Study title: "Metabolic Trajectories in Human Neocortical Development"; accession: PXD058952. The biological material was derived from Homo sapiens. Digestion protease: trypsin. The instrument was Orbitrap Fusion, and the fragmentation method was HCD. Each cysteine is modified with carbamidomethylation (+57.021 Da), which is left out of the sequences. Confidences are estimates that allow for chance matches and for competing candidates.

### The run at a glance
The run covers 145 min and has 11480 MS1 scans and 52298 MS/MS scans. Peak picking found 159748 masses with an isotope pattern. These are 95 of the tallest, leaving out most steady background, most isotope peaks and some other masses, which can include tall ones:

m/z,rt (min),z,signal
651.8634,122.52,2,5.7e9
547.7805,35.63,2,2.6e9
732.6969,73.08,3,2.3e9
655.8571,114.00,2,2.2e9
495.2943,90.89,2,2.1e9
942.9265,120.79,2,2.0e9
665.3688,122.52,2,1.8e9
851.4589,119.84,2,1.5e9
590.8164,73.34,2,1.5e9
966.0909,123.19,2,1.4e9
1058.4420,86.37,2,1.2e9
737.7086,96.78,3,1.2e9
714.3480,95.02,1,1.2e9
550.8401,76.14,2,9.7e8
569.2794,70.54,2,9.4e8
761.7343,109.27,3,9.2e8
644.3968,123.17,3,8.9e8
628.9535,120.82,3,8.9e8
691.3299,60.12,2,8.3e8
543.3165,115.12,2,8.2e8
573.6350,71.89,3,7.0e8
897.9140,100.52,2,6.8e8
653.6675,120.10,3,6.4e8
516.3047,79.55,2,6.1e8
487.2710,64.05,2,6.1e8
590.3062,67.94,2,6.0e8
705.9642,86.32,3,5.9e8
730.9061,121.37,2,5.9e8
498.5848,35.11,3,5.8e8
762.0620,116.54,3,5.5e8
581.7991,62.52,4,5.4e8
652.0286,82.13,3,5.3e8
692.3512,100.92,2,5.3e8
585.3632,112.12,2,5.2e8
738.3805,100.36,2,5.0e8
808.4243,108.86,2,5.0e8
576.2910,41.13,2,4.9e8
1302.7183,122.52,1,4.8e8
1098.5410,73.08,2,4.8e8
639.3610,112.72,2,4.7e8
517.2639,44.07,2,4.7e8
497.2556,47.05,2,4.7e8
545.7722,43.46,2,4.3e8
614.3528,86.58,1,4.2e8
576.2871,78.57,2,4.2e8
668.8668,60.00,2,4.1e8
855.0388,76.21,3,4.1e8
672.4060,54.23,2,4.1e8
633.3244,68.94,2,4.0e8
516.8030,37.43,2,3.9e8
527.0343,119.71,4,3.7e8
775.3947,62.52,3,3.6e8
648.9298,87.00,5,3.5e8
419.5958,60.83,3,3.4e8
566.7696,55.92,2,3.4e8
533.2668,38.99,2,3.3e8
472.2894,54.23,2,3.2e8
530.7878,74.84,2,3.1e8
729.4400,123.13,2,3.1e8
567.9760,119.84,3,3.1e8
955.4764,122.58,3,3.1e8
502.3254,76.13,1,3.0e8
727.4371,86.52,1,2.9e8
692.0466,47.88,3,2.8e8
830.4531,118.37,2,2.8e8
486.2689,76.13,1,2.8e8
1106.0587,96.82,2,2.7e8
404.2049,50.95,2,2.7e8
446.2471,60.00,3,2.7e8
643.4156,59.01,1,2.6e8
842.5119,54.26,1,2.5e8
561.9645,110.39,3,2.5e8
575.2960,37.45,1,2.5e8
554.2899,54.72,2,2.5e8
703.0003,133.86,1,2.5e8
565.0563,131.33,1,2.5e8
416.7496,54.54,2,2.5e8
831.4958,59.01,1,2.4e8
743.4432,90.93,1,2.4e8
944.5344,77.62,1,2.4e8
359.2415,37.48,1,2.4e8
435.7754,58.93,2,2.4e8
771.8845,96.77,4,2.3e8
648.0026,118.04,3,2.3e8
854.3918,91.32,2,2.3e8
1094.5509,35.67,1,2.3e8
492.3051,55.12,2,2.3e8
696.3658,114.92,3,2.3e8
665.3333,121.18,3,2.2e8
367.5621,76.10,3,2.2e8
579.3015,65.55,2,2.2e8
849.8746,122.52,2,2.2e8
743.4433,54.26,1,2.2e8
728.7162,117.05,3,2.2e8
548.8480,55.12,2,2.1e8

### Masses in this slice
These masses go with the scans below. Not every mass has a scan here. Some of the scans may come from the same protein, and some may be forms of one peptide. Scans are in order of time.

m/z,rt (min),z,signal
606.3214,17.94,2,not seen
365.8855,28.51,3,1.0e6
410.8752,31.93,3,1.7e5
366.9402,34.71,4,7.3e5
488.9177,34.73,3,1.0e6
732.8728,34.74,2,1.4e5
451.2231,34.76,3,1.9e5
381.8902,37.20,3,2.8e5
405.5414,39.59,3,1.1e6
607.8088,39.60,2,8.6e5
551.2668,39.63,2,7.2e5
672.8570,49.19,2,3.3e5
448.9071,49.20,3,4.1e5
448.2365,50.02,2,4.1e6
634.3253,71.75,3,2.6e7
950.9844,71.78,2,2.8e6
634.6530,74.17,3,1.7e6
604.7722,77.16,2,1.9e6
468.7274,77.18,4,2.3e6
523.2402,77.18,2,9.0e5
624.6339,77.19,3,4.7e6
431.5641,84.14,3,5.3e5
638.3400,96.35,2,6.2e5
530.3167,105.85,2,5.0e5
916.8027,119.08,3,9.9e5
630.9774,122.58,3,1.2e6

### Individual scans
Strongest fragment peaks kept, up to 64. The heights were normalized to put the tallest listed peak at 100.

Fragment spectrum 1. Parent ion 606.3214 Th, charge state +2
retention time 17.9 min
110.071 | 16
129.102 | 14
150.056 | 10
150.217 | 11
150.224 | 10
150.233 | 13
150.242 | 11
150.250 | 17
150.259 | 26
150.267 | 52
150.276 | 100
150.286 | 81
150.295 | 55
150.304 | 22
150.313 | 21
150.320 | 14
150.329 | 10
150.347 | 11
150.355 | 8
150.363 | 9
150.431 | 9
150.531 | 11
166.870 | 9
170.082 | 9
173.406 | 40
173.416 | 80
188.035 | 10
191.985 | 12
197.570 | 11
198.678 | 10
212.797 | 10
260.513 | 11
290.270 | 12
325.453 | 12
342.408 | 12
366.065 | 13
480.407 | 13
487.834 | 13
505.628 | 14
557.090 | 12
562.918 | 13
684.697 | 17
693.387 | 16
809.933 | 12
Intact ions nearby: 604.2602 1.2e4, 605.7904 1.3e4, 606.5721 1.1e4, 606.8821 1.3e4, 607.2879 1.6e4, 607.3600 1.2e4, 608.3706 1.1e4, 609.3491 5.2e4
Leading candidate: unknown

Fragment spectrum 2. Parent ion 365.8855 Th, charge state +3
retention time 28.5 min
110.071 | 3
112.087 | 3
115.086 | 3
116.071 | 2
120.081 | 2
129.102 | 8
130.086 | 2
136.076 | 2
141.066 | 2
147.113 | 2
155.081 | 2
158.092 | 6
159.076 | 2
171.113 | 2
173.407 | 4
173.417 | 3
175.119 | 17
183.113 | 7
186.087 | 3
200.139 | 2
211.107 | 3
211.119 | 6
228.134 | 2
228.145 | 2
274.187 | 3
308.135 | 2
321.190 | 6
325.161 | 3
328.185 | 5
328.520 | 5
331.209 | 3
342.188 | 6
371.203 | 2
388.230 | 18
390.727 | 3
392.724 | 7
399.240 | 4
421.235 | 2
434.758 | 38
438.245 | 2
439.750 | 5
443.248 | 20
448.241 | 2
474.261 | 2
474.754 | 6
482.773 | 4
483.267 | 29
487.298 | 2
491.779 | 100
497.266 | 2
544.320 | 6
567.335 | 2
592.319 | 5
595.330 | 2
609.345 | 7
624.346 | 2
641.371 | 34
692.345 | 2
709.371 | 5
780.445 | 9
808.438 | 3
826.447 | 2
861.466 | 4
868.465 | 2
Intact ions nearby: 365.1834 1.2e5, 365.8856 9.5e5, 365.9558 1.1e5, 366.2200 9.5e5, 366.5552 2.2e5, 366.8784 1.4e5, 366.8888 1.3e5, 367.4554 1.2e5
Leading candidate: LNARPGVGGVR
Reliability: 0.99
Other candidates: nothing close
Marked peaks: 175.119 = y1 | 274.187 = y2 | 331.209 = y3 | 388.230 = y4 | 487.298 = y5 | 544.320 = y6 | 641.371 = y7 | 321.190 = y7^2 | 399.240 = y8^2 | 434.758 = y9^2 | 491.779 = y10^2 | 228.134 = b2 | 609.345 = b6 | 158.092 = y1-NH3 | 371.203 = y4-NH3 | 624.346 = y7-NH3 | 780.445 = y8-NH3 | 390.727 = y8-NH3^2 | 483.267 = y10-NH3^2 | 211.107 = b2-NH3 | 438.245 = b4-NH3 | 592.319 = b6-NH3 | 200.139 = a2 | 155.081 = int. PG | 186.087 = int. NA | 228.145 = int. AR | 342.188 = int. NAR | 112.087 = imm(R-NH3)

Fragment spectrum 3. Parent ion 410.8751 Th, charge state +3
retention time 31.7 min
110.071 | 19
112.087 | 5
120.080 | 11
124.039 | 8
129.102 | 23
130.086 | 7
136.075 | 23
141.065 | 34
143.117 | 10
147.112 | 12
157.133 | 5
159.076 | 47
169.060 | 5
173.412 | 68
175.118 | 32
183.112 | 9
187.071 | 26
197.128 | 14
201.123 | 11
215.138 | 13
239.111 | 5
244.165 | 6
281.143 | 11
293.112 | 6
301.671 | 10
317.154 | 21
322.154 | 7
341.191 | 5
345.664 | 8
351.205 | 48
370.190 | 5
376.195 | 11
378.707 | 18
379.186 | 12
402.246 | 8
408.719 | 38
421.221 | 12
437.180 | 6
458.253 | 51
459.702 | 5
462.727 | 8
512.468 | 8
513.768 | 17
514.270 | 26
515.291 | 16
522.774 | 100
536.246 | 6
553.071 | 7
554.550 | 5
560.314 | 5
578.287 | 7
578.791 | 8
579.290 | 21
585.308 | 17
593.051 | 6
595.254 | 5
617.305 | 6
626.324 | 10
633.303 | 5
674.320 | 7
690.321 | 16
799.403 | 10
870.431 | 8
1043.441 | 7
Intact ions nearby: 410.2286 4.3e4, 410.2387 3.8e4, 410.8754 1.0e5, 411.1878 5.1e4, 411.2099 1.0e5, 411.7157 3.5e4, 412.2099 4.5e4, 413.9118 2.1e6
Leading candidate: GEEVDVARAER
Reliability: 0.99
Other candidates: nothing close
Marked peaks: 175.118 = y1 | 301.671 = y5^2 | 351.205 = y6^2 | 408.719 = y7^2 | 458.253 = y8^2 | 522.774 = y9^2 | 187.071 = b2 | 514.270 = y4-NH3 | 585.308 = y5-NH3 | 799.403 = y7-NH3 | 513.768 = y9-H2O^2 | 578.287 = y10-H2O^2 | 169.060 = b2-H2O | 159.076 = a2 | 112.087 = imm(R-NH3) | 578.791 = y10-H2O^2 M+1

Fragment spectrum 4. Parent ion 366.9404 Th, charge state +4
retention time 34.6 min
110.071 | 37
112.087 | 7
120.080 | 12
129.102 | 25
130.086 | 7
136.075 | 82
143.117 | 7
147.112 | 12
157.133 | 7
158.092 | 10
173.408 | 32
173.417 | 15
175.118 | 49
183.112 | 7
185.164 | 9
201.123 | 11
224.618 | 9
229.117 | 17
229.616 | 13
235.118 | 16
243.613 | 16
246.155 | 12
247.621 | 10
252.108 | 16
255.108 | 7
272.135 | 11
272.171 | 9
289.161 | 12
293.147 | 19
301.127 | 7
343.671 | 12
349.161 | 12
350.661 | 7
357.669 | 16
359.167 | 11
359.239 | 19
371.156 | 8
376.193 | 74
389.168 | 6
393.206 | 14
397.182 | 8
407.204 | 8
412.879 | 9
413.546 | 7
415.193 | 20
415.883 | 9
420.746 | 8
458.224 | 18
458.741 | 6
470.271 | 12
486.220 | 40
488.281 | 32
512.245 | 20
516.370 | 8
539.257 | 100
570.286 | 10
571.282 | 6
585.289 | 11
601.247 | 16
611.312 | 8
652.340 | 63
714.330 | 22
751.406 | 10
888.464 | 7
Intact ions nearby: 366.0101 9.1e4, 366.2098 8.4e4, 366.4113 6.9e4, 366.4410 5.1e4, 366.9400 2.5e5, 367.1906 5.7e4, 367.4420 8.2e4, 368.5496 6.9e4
Leading candidate: LDPHNHVLYSNR
Reliability: 0.99
Other candidates: nothing close
Marked peaks: 175.118 = y1 | 289.161 = y2 | 376.193 = y3 | 539.257 = y4 | 652.340 = y5 | 751.406 = y6 | 888.464 = y7 | 570.286 = y9^2 | 412.879 = y10^3 | 229.117 = b2 | 714.330 = b6 | 357.669 = b6^2 | 407.204 = b7^2 | 158.092 = y1-NH3 | 272.135 = y2-NH3 | 359.167 = y3-NH3 | 201.123 = a2 | 235.118 = int. PH | 252.108 = int. HN | 349.161 = int. PHN | 389.168 = int. HNH | 486.220 = int. PHNH | 585.289 = int. PHNHV | 110.071 = imm(H) | 112.087 = imm(R-NH3) | 136.075 = imm(Y)

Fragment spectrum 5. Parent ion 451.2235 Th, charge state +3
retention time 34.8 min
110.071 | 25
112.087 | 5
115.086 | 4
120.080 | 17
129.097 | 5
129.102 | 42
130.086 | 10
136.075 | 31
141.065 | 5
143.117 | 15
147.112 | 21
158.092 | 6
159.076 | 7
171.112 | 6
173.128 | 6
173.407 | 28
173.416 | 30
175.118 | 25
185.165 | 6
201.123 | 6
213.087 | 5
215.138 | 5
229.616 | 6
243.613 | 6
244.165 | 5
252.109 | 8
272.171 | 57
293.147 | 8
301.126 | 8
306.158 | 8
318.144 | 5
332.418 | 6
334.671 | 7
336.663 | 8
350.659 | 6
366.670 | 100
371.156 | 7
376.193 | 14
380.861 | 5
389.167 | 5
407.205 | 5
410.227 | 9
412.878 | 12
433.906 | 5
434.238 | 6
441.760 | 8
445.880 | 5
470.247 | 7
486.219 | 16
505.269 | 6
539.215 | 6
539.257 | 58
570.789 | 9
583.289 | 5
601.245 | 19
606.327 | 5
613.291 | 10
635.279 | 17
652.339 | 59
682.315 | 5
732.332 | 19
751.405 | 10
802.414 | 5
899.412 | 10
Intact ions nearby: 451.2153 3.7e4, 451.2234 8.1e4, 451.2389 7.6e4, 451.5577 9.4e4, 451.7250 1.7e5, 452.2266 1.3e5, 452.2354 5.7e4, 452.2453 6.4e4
Relative to scan 4, this peptide measures about 113.08 Da lighter. Recurring here: scan 4's y1, y3, y4, y5, y6 and y10^3. Shifted by that mass, divided by the ion's charge: scan 4's b6 to 601.245 (b5 here), b6^2 to 301.126 (b5^2 here), b7^2 to 350.659 (b6^2 here).
Leading candidate: DPHNHVLYSNR
Reliability: 0.99
Other candidates: nothing close
Marked peaks: 175.118 = y1 | 376.193 = y3 | 539.257 = y4 | 652.339 = y5 | 751.405 = y6 | 412.878 = y10^3 | 213.087 = b2 | 601.245 = b5 | 301.126 = b5^2 | 350.659 = b6^2 | 407.205 = b7^2 | 158.092 = y1-NH3 | 389.167 = int. HNH | 486.219 = int. PHNH | 110.071 = imm(H) | 112.087 = imm(R-NH3) | 136.075 = imm(Y)

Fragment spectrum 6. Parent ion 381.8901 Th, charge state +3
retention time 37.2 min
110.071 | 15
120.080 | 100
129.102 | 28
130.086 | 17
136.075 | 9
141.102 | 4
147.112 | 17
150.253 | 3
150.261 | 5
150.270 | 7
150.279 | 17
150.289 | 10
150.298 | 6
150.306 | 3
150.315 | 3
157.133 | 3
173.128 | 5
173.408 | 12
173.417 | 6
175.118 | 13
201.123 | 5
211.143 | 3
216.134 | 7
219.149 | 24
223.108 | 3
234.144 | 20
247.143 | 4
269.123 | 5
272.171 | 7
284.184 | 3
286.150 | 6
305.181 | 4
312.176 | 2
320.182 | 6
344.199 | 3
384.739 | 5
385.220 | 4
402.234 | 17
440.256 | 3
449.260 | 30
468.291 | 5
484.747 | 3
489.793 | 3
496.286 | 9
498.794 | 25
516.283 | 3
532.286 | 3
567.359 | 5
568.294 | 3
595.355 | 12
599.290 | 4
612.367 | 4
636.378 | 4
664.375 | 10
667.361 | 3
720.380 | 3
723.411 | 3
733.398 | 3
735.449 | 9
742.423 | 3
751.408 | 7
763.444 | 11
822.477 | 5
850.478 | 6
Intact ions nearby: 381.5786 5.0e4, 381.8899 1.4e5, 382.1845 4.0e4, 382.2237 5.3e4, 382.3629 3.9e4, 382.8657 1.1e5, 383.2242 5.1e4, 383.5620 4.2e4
Leading candidate: FVERPLPASK
Reliability: 0.99
Other candidates: nothing close
Marked peaks: 147.112 = y1 | 234.144 = y2 | 305.181 = y3 | 402.234 = y4 | 612.367 = y6 | 384.739 = y7^2 | 449.260 = y8^2 | 498.794 = y9^2 | 247.143 = b2 | 532.286 = b4 | 742.423 = b6 | 129.102 = y1-H2O | 130.086 = y1-NH3 | 216.134 = y2-H2O | 440.256 = y8-H2O^2 | 489.793 = y9-H2O^2 | 219.149 = a2 | 211.143 = int. PL | 286.150 = int. ER | 385.220 = int. VER | 496.286 = int. ERPL | 120.080 = imm(F)

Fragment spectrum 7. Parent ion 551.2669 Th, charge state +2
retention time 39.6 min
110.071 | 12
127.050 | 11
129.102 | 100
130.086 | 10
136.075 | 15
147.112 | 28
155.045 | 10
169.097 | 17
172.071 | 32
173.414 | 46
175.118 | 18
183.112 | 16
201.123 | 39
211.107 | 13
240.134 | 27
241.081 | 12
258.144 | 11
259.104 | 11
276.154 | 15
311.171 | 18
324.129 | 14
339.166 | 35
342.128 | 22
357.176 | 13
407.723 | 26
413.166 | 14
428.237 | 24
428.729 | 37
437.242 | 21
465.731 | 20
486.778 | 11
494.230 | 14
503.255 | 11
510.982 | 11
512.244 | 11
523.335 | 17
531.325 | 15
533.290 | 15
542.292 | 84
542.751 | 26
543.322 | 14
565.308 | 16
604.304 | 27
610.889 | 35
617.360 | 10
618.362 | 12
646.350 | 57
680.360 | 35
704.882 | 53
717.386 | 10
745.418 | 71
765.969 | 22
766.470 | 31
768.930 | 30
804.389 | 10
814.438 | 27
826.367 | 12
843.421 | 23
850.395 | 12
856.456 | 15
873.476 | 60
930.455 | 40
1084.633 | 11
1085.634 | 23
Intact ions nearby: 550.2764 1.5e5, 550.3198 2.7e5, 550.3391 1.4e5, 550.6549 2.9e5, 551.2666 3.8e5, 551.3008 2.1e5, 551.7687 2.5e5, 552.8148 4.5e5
Leading candidate: GNSYFKEEK
Reliability: 0.99
Other candidates: nothing close
Marked peaks: 147.112 = y1 | 276.154 = y2 | 533.290 = y4 | 680.360 = y5 | 843.421 = y6 | 930.455 = y7 | 465.731 = y7^2 | 172.071 = b2 | 259.104 = b3 | 826.367 = b7 | 129.102 = y1-H2O | 130.086 = y1-NH3 | 258.144 = y2-H2O | 155.045 = b2-NH3 | 542.751 = precursor-NH3^2 | 136.075 = imm(Y)

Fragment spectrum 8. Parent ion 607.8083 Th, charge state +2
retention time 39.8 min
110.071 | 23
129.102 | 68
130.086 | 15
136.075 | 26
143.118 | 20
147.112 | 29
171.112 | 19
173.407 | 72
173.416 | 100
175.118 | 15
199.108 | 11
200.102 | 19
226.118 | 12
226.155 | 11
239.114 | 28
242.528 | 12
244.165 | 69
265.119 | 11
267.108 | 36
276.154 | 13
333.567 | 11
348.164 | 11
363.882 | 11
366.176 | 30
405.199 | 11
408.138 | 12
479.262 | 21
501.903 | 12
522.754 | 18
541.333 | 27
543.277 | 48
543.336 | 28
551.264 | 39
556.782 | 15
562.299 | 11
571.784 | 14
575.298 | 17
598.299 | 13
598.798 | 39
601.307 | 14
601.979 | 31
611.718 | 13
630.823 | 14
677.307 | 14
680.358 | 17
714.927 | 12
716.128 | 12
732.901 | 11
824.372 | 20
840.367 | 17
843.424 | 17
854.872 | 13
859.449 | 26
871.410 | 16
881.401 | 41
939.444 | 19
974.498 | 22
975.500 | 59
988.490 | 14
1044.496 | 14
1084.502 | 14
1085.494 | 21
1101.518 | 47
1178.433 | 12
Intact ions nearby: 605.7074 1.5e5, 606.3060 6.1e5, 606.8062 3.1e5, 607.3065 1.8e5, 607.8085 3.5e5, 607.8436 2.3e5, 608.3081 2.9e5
Against scan 7, this peptide measures about 113.08 Da heavier. The two peak together, so the shorter may have broken off the longer in the ion source. The peaks in common include scan 7's y1, y2, y5 and y6. Shifted by that mass: that scan's b7 to 939.444 (b8 here).
Leading candidate: IGNSYFKEEK
Reliability: 0.99
Other candidates: nothing close
Marked peaks: 147.112 = y1 | 276.154 = y2 | 405.199 = y3 | 680.358 = y5 | 843.424 = y6 | 1044.496 = y8 | 522.754 = y8^2 | 1101.518 = y9 | 551.264 = y9^2 | 171.112 = b2 | 939.444 = b8 | 129.102 = y1-H2O | 130.086 = y1-NH3 | 1084.502 = y9-NH3 | 143.118 = a2 | 598.798 = precursor-H2O^2 | 136.075 = imm(Y)

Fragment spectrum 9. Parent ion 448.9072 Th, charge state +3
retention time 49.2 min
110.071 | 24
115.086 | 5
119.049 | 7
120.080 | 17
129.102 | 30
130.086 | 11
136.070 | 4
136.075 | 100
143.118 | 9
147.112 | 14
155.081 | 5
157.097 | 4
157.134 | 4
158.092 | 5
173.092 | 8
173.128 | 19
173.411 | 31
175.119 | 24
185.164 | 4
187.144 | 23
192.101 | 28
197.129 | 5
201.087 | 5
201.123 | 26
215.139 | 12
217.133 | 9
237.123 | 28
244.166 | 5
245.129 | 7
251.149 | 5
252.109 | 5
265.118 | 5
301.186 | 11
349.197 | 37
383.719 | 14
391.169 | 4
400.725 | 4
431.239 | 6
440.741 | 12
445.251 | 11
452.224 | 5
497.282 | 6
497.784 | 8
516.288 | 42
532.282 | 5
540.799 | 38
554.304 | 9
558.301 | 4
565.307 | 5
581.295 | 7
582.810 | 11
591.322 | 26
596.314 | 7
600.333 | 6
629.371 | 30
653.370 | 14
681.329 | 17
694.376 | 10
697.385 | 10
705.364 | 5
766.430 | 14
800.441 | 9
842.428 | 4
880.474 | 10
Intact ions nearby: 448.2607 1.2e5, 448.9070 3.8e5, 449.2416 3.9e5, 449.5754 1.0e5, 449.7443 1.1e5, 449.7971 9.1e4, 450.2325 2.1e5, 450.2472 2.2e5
Leading candidate: YTSLNHLAQAAR
Reliability: 0.99
Other candidates: nothing close
Marked peaks: 175.119 = y1 | 445.251 = y4 | 516.288 = y5 | 629.371 = y6 | 766.430 = y7 | 383.719 = y7^2 | 880.474 = y8 | 440.741 = y8^2 | 497.282 = y9^2 | 540.799 = y10^2 | 591.322 = y11^2 | 265.118 = b2 | 158.092 = y1-NH3 | 532.282 = y10-NH3^2 | 582.810 = y11-NH3^2 | 237.123 = a2 | 251.149 = int. HL | 252.109 = int. NH | 452.224 = int. SLNH | 110.071 = imm(H) | 136.075 = imm(Y)
Further peaks fit a co-eluting peptide: LSPDAIPGK/2 at m/z 449.26, with 147.112 = y1 | 201.123 = b2 | 301.186 = y3 | 600.333 = y6 | 694.376 = b7 | 697.385 = y7

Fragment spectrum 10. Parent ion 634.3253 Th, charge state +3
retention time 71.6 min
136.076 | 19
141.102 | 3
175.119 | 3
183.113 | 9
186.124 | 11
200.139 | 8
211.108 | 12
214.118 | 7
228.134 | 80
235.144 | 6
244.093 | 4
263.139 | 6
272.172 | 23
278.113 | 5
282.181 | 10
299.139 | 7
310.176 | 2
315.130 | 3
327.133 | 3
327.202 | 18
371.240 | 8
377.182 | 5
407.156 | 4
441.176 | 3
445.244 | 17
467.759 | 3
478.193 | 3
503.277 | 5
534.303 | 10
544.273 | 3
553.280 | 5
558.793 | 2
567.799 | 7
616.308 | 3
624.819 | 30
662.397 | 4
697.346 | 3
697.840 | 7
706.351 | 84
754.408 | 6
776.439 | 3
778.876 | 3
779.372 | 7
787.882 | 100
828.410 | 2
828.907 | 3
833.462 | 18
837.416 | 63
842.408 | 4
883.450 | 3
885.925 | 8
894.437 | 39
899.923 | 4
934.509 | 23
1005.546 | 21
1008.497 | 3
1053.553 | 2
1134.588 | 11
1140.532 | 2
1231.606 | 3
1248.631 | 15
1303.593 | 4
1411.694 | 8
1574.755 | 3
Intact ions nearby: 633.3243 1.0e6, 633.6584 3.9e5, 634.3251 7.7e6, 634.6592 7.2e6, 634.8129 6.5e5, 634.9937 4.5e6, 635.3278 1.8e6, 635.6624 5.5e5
Leading candidate: INVYYNEATGNKYVPR
Reliability: 0.99
Other candidates: nothing close
Marked peaks: 175.119 = y1 | 272.172 = y2 | 371.240 = y3 | 186.124 = y3^2 | 534.303 = y4 | 662.397 = y5 | 776.439 = y6 | 833.462 = y7 | 934.509 = y8 | 467.759 = y8^2 | 1005.546 = y9 | 503.277 = y9^2 | 1134.588 = y10 | 567.799 = y10^2 | 1248.631 = y11 | 624.819 = y11^2 | 1411.694 = y12 | 706.351 = y12^2 | 1574.755 = y13 | 787.882 = y13^2 | 837.416 = y14^2 | 894.437 = y15^2 | 228.134 = b2 | 327.202 = b3 | 558.793 = y10-H2O^2 | 1231.606 = y11-NH3 | 616.308 = y11-NH3^2 | 697.346 = y12-H2O^2 | 697.840 = y12-NH3^2 | 778.876 = y13-H2O^2 | 779.372 = y13-NH3^2 | 828.410 = y14-H2O^2 | 828.907 = y14-NH3^2 | 885.925 = y15-NH3^2 | 211.108 = b2-NH3 | 310.176 = b3-NH3 | 200.139 = a2 | 214.118 = int. NV | 235.144 = int. VY-CO | 244.093 = int. NE | 263.139 = int. VY | 278.113 = int. YN | 299.139 = int. YY-CO | 315.130 = int. NEA | 327.133 = int. YY | 377.182 = int. NVY | 407.156 = int. YNE | 441.176 = int. YYN | 478.193 = int. YNEA | 136.076 = imm(Y)

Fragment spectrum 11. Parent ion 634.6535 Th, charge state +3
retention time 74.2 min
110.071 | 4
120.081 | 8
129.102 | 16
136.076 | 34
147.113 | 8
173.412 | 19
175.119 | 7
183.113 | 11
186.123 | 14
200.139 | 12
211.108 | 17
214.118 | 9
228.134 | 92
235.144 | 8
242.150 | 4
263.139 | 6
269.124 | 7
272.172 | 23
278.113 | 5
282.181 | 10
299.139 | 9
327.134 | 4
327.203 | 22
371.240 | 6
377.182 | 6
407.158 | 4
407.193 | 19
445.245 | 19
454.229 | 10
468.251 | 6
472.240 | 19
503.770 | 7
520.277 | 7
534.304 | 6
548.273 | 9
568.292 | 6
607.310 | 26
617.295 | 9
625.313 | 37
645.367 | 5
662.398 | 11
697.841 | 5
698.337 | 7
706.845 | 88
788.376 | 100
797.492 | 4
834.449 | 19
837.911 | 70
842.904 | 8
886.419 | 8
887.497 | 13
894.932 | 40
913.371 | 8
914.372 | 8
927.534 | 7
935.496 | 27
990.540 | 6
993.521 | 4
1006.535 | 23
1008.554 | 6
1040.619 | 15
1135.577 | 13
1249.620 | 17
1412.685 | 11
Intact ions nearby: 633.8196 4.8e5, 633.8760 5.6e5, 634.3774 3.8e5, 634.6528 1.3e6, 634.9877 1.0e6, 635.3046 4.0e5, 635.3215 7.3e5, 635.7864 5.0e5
Relative to scan 10, the neutral mass is about 0.98 Da heavier. The peaks in common include that scan's b2, b3, y1, y2, y3, y3^2, y4 and y5. Moved by the same mass, divided by the ion's charge: scan 10's y7 to 834.449, y8 to 935.496, y8^2 to 468.251, y9 to 1006.535, y9^2 to 503.770.
Leading candidate: INVYYNEATGN[+0.9840]KYVPR
Reliability: 0.98
Other candidates: nothing close
Marked peaks: 175.119 = y1 | 272.172 = y2 | 371.240 = y3 | 186.123 = y3^2 | 534.304 = y4 | 662.398 = y5 | 834.449 = y7 | 935.496 = y8 | 468.251 = y8^2 | 1006.535 = y9 | 503.770 = y9^2 | 1135.577 = y10 | 568.292 = y10^2 | 1249.620 = y11 | 625.313 = y11^2 | 1412.685 = y12 | 706.845 = y12^2 | 788.376 = y13^2 | 837.911 = y14^2 | 894.932 = y15^2 | 228.134 = b2 | 327.203 = b3 | 645.367 = y5-NH3 | 697.841 = y12-H2O^2 | 698.337 = y12-NH3^2 | 886.419 = y15-NH3^2 | 211.108 = b2-NH3 | 200.139 = a2 | 214.118 = int. NV | 235.144 = int. VY-CO | 263.139 = int. VY | 278.113 = int. YN | 299.139 = int. YY-CO | 327.134 = int. YY | 377.182 = int. NVY | 407.158 = int. YNE | 407.193 = int. N[+0.9840]KY | 136.076 = imm(Y)

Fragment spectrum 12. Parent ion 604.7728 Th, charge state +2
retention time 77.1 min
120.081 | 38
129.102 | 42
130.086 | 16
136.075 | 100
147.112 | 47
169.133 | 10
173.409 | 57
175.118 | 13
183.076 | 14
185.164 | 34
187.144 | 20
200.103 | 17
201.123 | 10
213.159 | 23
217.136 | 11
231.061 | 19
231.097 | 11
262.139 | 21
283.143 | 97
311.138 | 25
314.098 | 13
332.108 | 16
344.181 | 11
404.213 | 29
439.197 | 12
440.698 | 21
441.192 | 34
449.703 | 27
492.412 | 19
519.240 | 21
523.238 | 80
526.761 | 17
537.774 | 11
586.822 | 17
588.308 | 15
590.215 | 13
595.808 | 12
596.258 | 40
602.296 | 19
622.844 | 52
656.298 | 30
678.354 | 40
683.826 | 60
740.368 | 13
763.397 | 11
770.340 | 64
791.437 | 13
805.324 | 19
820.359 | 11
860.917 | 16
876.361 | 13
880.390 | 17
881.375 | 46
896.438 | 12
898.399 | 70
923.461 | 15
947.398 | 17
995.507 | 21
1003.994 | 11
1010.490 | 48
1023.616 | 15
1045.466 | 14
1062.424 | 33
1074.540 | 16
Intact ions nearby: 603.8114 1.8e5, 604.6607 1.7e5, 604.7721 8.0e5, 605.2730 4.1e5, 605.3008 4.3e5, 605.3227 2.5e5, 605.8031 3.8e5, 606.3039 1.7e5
Leading candidate: YFQNHDAADK
Reliability: 0.99
Other candidates: nothing close
Marked peaks: 147.112 = y1 | 262.139 = y2 | 404.213 = y4 | 519.240 = y5 | 656.298 = y6 | 770.340 = y7 | 898.399 = y8 | 449.703 = y8^2 | 1045.466 = y9 | 523.238 = y9^2 | 311.138 = b2 | 439.197 = b3 | 805.324 = b6 | 876.361 = b7 | 947.398 = b8 | 1062.424 = b9 | 129.102 = y1-H2O | 130.086 = y1-NH3 | 880.390 = y8-H2O | 881.375 = y8-NH3 | 440.698 = y8-H2O^2 | 441.192 = y8-NH3^2 | 283.143 = a2 | 596.258 = precursor-NH3^2 | 120.081 = imm(F) | 136.075 = imm(Y)

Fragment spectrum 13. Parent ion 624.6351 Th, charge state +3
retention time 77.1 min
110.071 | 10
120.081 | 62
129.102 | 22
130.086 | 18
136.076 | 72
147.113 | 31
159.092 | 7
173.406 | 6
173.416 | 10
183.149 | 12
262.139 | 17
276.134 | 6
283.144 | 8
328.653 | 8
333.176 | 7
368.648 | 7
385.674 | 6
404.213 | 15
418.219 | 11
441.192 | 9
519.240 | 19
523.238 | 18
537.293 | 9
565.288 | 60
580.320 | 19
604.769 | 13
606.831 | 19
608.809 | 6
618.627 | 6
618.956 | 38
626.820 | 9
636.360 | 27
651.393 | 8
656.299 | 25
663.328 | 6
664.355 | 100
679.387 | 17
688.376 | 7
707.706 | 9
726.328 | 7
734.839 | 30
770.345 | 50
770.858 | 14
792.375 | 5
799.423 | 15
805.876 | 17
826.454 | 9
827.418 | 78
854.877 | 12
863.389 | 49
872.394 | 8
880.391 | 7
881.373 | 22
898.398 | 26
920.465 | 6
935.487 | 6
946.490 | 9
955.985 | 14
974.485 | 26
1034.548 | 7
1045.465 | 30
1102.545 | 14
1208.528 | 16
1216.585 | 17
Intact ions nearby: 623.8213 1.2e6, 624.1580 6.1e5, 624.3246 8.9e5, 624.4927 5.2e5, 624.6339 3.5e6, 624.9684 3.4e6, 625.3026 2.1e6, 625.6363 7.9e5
Against scan 12, the neutral mass is about 663.35 Da heavier. Shared peaks include that scan's y2, y4, y5, y6, y7, y8, y9 and y9^2. Moved by the same mass: scan 12's b2 to 974.485 (b8 here), b3 to 1102.545 (b9 here).
Leading candidate: RGFGFVYFQNHDAADK
Reliability: 0.99
Other candidates: nothing close
Marked peaks: 147.113 = y1 | 262.139 = y2 | 333.176 = y3 | 404.213 = y4 | 519.240 = y5 | 656.299 = y6 | 328.653 = y6^2 | 770.345 = y7 | 385.674 = y7^2 | 898.398 = y8 | 1045.465 = y9 | 523.238 = y9^2 | 1208.528 = y10 | 604.769 = y10^2 | 418.219 = b4 | 565.288 = b5 | 283.144 = b5^2 | 664.355 = b6 | 827.418 = b7 | 974.485 = b8 | 1102.545 = b9 | 1216.585 = b10 | 734.839 = b12^2 | 805.876 = b14^2 | 863.389 = b15^2 | 129.102 = y1-H2O | 130.086 = y1-NH3 | 880.391 = y8-H2O | 881.373 = y8-NH3 | 441.192 = y8-NH3^2 | 726.328 = b12-NH3^2 | 854.877 = b15-NH3^2 | 537.293 = a5 | 636.360 = a6 | 799.423 = a7 | 946.490 = a8 | 618.627 = precursor-H2O^3 | 618.956 = precursor-NH3^3 | 276.134 = int. FQ | 110.071 = imm(H) | 120.081 = imm(F) | 136.076 = imm(Y)

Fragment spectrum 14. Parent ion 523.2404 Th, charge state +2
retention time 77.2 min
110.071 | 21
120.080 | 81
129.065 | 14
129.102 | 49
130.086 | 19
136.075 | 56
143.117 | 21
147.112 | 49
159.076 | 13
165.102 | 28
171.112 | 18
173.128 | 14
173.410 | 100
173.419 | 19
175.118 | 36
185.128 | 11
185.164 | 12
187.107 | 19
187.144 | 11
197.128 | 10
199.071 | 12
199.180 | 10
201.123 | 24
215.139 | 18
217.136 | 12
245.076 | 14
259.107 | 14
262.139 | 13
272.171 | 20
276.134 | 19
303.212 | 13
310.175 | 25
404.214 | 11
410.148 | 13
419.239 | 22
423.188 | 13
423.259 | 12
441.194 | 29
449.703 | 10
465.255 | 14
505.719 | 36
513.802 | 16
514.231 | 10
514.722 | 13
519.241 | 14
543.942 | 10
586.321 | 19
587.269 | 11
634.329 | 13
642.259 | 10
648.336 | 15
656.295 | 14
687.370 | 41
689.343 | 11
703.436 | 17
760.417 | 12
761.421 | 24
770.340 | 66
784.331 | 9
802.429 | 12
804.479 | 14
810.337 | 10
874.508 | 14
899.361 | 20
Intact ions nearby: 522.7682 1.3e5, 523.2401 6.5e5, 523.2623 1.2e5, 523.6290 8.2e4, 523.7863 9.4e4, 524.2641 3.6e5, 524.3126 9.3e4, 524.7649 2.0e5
Relative to scan 12, the neutral mass is about 163.06 Da lighter. The two peak together, so the shorter may have broken off the longer in the ion source. Recurring here: scan 12's y1, y2, y4, y5, y6, y7 and y8^2. Moved by the same mass: scan 12's b3 to 276.134 (b2 here), b6 to 642.259 (b5 here), b8 to 784.331 (b7 here), b9 to 899.361 (b8 here).
Leading candidate: FQNHDAADK
Reliability: 0.99
Other candidates: nothing close
Marked peaks: 147.112 = y1 | 262.139 = y2 | 404.214 = y4 | 519.241 = y5 | 656.295 = y6 | 770.340 = y7 | 449.703 = y8^2 | 276.134 = b2 | 642.259 = b5 | 784.331 = b7 | 899.361 = b8 | 129.102 = y1-H2O | 130.086 = y1-NH3 | 441.194 = y8-NH3^2 | 259.107 = b2-NH3 | 514.231 = precursor-H2O^2 | 514.722 = precursor-NH3^2 | 110.071 = imm(H) | 120.080 = imm(F)

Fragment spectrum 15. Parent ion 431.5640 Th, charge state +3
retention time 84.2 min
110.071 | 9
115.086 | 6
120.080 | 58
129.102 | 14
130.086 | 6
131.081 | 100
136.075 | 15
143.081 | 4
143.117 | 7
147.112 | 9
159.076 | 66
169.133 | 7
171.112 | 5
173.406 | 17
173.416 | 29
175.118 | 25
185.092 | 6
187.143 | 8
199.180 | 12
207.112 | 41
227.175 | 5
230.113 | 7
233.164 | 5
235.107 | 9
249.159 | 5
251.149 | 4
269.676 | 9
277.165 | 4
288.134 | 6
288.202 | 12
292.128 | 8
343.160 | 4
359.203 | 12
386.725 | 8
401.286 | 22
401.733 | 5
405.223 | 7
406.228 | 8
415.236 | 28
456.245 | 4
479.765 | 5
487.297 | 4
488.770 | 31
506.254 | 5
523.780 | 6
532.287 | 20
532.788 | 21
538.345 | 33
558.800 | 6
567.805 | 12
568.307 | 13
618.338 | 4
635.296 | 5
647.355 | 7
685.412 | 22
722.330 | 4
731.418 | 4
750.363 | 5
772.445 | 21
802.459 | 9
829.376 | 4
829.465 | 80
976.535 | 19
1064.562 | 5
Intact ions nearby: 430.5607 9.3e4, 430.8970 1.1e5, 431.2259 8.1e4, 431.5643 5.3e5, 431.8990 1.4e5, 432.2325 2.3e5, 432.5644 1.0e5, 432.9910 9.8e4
Leading candidate: SAASFGSFHLIR
Reliability: 0.99
Other candidates: nothing close
Marked peaks: 175.118 = y1 | 288.202 = y2 | 401.286 = y3 | 538.345 = y4 | 269.676 = y4^2 | 685.412 = y5 | 772.445 = y6 | 386.725 = y6^2 | 829.465 = y7 | 415.236 = y7^2 | 976.535 = y8 | 488.770 = y8^2 | 532.287 = y9^2 | 567.805 = y10^2 | 159.076 = b2 | 230.113 = b3 | 406.228 = y7-H2O^2 | 479.765 = y8-H2O^2 | 558.800 = y10-H2O^2 | 131.081 = a2 | 115.086 = int. AA-CO | 143.081 = int. AA | 199.180 = int. LI-CO | 207.112 = int. SF-CO | 227.175 = int. LI | 235.107 = int. SF | 251.149 = int. HL | 292.128 = int. SFG | 110.071 = imm(H) | 120.080 = imm(F) | 532.788 = y9^2 M+1 | 568.307 = y10^2 M+1

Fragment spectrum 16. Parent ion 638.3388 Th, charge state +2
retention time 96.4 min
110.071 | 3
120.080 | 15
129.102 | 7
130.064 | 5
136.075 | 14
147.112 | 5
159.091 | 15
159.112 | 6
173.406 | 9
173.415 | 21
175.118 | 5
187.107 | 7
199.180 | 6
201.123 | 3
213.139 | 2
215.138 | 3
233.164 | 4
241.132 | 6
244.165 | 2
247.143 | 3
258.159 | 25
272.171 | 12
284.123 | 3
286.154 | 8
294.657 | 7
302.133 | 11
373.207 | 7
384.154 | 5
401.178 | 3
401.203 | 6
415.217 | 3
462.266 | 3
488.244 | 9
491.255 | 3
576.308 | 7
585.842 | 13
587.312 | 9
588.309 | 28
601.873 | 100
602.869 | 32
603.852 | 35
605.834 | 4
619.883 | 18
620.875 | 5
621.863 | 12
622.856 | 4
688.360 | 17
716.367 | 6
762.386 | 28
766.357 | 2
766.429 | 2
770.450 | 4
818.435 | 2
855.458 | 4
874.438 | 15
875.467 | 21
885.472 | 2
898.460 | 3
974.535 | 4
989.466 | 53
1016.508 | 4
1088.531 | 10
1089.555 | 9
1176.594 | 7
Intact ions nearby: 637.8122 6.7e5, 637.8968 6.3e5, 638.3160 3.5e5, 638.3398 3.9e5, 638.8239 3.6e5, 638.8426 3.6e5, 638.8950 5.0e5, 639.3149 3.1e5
Leading candidate: VSDVIWNSLSR
Reliability: 0.99
Other candidates: nothing close
Marked peaks: 175.118 = y1 | 462.266 = y4 | 576.308 = y5 | 762.386 = y6 | 875.467 = y7 | 974.535 = y8 | 1089.555 = y9 | 1176.594 = y10 | 187.107 = b2 | 302.133 = b3 | 401.203 = b4 | 284.123 = b3-H2O | 159.112 = a2 | 373.207 = a4 | 159.091 = imm(W)

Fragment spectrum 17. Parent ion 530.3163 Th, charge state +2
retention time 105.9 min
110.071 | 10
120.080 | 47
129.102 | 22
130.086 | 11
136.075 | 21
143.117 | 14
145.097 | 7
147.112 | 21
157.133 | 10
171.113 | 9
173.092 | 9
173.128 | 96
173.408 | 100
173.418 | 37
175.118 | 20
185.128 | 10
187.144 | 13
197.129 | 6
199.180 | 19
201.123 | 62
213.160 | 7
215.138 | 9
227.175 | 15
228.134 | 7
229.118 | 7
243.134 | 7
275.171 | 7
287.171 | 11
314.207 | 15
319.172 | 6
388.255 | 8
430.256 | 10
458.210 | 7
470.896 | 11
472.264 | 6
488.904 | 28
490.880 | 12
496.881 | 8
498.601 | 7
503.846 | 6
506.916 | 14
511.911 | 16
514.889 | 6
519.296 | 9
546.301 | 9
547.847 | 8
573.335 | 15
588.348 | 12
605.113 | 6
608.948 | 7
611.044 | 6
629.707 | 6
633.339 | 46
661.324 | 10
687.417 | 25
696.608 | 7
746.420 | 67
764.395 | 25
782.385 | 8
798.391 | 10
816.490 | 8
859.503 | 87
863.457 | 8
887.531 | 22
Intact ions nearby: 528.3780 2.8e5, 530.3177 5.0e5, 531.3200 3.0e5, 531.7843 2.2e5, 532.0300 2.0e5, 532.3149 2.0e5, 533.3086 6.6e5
Leading candidate: SLLLNMLQK
Reliability: 0.99
Other candidates: nothing close
Marked peaks: 147.112 = y1 | 275.171 = y2 | 388.255 = y3 | 519.296 = y4 | 633.339 = y5 | 746.420 = y6 | 859.503 = y7 | 430.256 = y7^2 | 201.123 = b2 | 314.207 = b3 | 129.102 = y1-H2O | 130.086 = y1-NH3 | 173.128 = a2

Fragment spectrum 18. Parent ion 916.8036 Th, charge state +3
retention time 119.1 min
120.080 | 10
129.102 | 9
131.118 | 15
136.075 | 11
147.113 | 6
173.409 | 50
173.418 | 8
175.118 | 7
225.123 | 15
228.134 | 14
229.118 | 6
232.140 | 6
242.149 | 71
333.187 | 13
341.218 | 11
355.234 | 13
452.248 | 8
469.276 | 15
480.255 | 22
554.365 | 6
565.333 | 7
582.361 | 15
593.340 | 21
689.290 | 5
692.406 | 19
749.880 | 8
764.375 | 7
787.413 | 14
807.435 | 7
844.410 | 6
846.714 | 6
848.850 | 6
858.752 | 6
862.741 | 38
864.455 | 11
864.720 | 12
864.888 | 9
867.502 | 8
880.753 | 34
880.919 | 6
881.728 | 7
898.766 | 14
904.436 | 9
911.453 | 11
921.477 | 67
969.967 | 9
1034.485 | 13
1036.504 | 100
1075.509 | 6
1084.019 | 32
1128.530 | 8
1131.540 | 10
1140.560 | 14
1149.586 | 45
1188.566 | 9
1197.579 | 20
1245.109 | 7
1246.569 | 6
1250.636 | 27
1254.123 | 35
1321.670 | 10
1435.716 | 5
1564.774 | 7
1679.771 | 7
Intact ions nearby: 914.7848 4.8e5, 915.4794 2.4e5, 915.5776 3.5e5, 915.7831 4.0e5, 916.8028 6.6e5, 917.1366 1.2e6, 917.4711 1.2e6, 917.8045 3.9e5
Leading candidate: LQLNIVEMKDENATLDGGDVLFTGR
Reliability: 0.99
Other candidates: nothing close
Marked peaks: 175.118 = y1 | 232.140 = y2 | 333.187 = y3 | 480.255 = y4 | 593.340 = y5 | 692.406 = y6 | 807.435 = y7 | 864.455 = y8 | 921.477 = y9 | 1036.504 = y10 | 1149.586 = y11 | 1250.636 = y12 | 1321.670 = y13 | 1435.716 = y14 | 1679.771 = y16 | 904.436 = y17^2 | 969.967 = y18^2 | 1034.485 = y19^2 | 1084.019 = y20^2 | 1140.560 = y21^2 | 1197.579 = y22^2 | 1254.123 = y23^2 | 242.149 = b2 | 355.234 = b3 | 469.276 = b4 | 582.361 = b5 | 749.880 = b13^2 | 1075.509 = y20-NH3^2 | 1188.566 = y22-H2O^2 | 1245.109 = y23-H2O^2 | 225.123 = b2-NH3 | 452.248 = b4-NH3 | 565.333 = b5-NH3 | 554.365 = a5 | 228.134 = int. LN | 229.118 = int. VE | 341.218 = int. LNI | 120.080 = imm(F)

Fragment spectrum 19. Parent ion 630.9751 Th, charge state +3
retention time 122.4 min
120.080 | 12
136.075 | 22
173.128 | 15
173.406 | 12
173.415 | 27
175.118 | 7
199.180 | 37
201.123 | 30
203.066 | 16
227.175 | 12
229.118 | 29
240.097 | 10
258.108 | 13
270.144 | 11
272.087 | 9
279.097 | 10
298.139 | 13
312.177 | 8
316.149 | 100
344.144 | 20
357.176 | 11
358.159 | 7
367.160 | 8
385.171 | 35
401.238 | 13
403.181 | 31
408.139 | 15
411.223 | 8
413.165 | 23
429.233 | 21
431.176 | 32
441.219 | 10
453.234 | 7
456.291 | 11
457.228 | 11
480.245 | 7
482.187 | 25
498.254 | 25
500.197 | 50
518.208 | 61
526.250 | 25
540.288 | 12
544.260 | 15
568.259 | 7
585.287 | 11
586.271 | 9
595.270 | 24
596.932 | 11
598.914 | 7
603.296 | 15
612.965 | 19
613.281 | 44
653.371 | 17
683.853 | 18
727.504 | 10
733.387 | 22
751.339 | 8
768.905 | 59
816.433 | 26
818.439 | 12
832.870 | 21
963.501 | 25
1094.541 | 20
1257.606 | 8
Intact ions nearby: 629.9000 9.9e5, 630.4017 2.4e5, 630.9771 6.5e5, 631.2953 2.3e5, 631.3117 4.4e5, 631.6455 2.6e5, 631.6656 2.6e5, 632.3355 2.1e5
Leading candidate: LLYDEYMFYLVEHR
Reliability: 0.99
Other candidates: nothing close
Marked peaks: 175.118 = y1 | 312.177 = y2 | 441.219 = y3 | 540.288 = y4 | 653.371 = y5 | 816.433 = y6 | 963.501 = y7 | 1094.541 = y8 | 1257.606 = y9 | 751.339 = y11^2 | 832.870 = y12^2 | 227.175 = b2 | 199.180 = a2 | 120.080 = imm(F) | 136.075 = imm(Y)

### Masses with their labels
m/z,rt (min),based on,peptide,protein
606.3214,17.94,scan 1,unknown,-
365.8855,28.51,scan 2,LNARPGVGGVR,POLDIP3
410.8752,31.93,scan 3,GEEVDVARAER,DDAH1
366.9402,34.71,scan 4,LDPHNHVLYSNR,STIP1
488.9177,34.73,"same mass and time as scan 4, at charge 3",LDPHNHVLYSNR,STIP1
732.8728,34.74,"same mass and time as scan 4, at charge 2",LDPHNHVLYSNR,STIP1
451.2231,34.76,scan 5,DPHNHVLYSNR,STIP1
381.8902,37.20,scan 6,FVERPLPASK,PRDM8
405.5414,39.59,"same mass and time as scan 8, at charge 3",IGNSYFKEEK,STIP1
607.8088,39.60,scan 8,IGNSYFKEEK,STIP1
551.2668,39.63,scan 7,GNSYFKEEK,STIP1
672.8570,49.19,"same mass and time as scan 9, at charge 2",YTSLNHLAQAAR,RFX2 (or a close relative)
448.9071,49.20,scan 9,YTSLNHLAQAAR,RFX2 (or a close relative)
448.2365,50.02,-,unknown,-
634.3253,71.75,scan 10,INVYYNEATGNKYVPR,TUBB2B
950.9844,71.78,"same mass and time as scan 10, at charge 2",INVYYNEATGNKYVPR,TUBB2B
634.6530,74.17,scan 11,INVYYNEATGN[+0.9840]KYVPR,TUBB2B
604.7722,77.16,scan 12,YFQNHDAADK,HNRNPA0
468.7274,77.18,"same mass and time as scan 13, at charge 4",RGFGFVYFQNHDAADK,HNRNPA0
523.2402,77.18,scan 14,FQNHDAADK,HNRNPA0
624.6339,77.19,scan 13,RGFGFVYFQNHDAADK,HNRNPA0
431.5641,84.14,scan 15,SAASFGSFHLIR,RFX2 (or a close relative)
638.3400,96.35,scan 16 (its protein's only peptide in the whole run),VSDVIWNSLSR,MEN1 (rests on one peptide)
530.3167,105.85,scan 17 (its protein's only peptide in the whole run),SLLLNMLQK,CTIF (rests on one peptide)
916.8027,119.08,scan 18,LQLNIVEMKDENATLDGGDVLFTGR,DDAH1
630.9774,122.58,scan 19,LLYDEYMFYLVEHR,RFX2 (or a close relative)

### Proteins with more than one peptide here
- Scans 3 and 18: 2 peptides of N(G),N(G)-dimethylarginine dimethylaminohydrolase 1 (DDAH1, O94760). These scans cover residues 35-45 and 112-136 of its 285 residues.
- Scans 4, 5, 7 and 8: 4 peptides of Stress-induced-phosphoprotein 1 (STIP1, P31948). These scans cover residues 33-44 and 306-315 of its 543 residues.
- Scans 9, 15 and 19: 3 peptides of DNA-binding protein RFX2 (RFX2, P48378). These scans cover residues 514-525 and 631-656 of its 723 residues. Each could also come from a close relative.
- Scans 12, 13 and 14: 3 peptides of Heterogeneous nuclear ribonucleoprotein A0 (HNRNPA0, Q13151). These scans cover residues 139-154 of its 305 residues.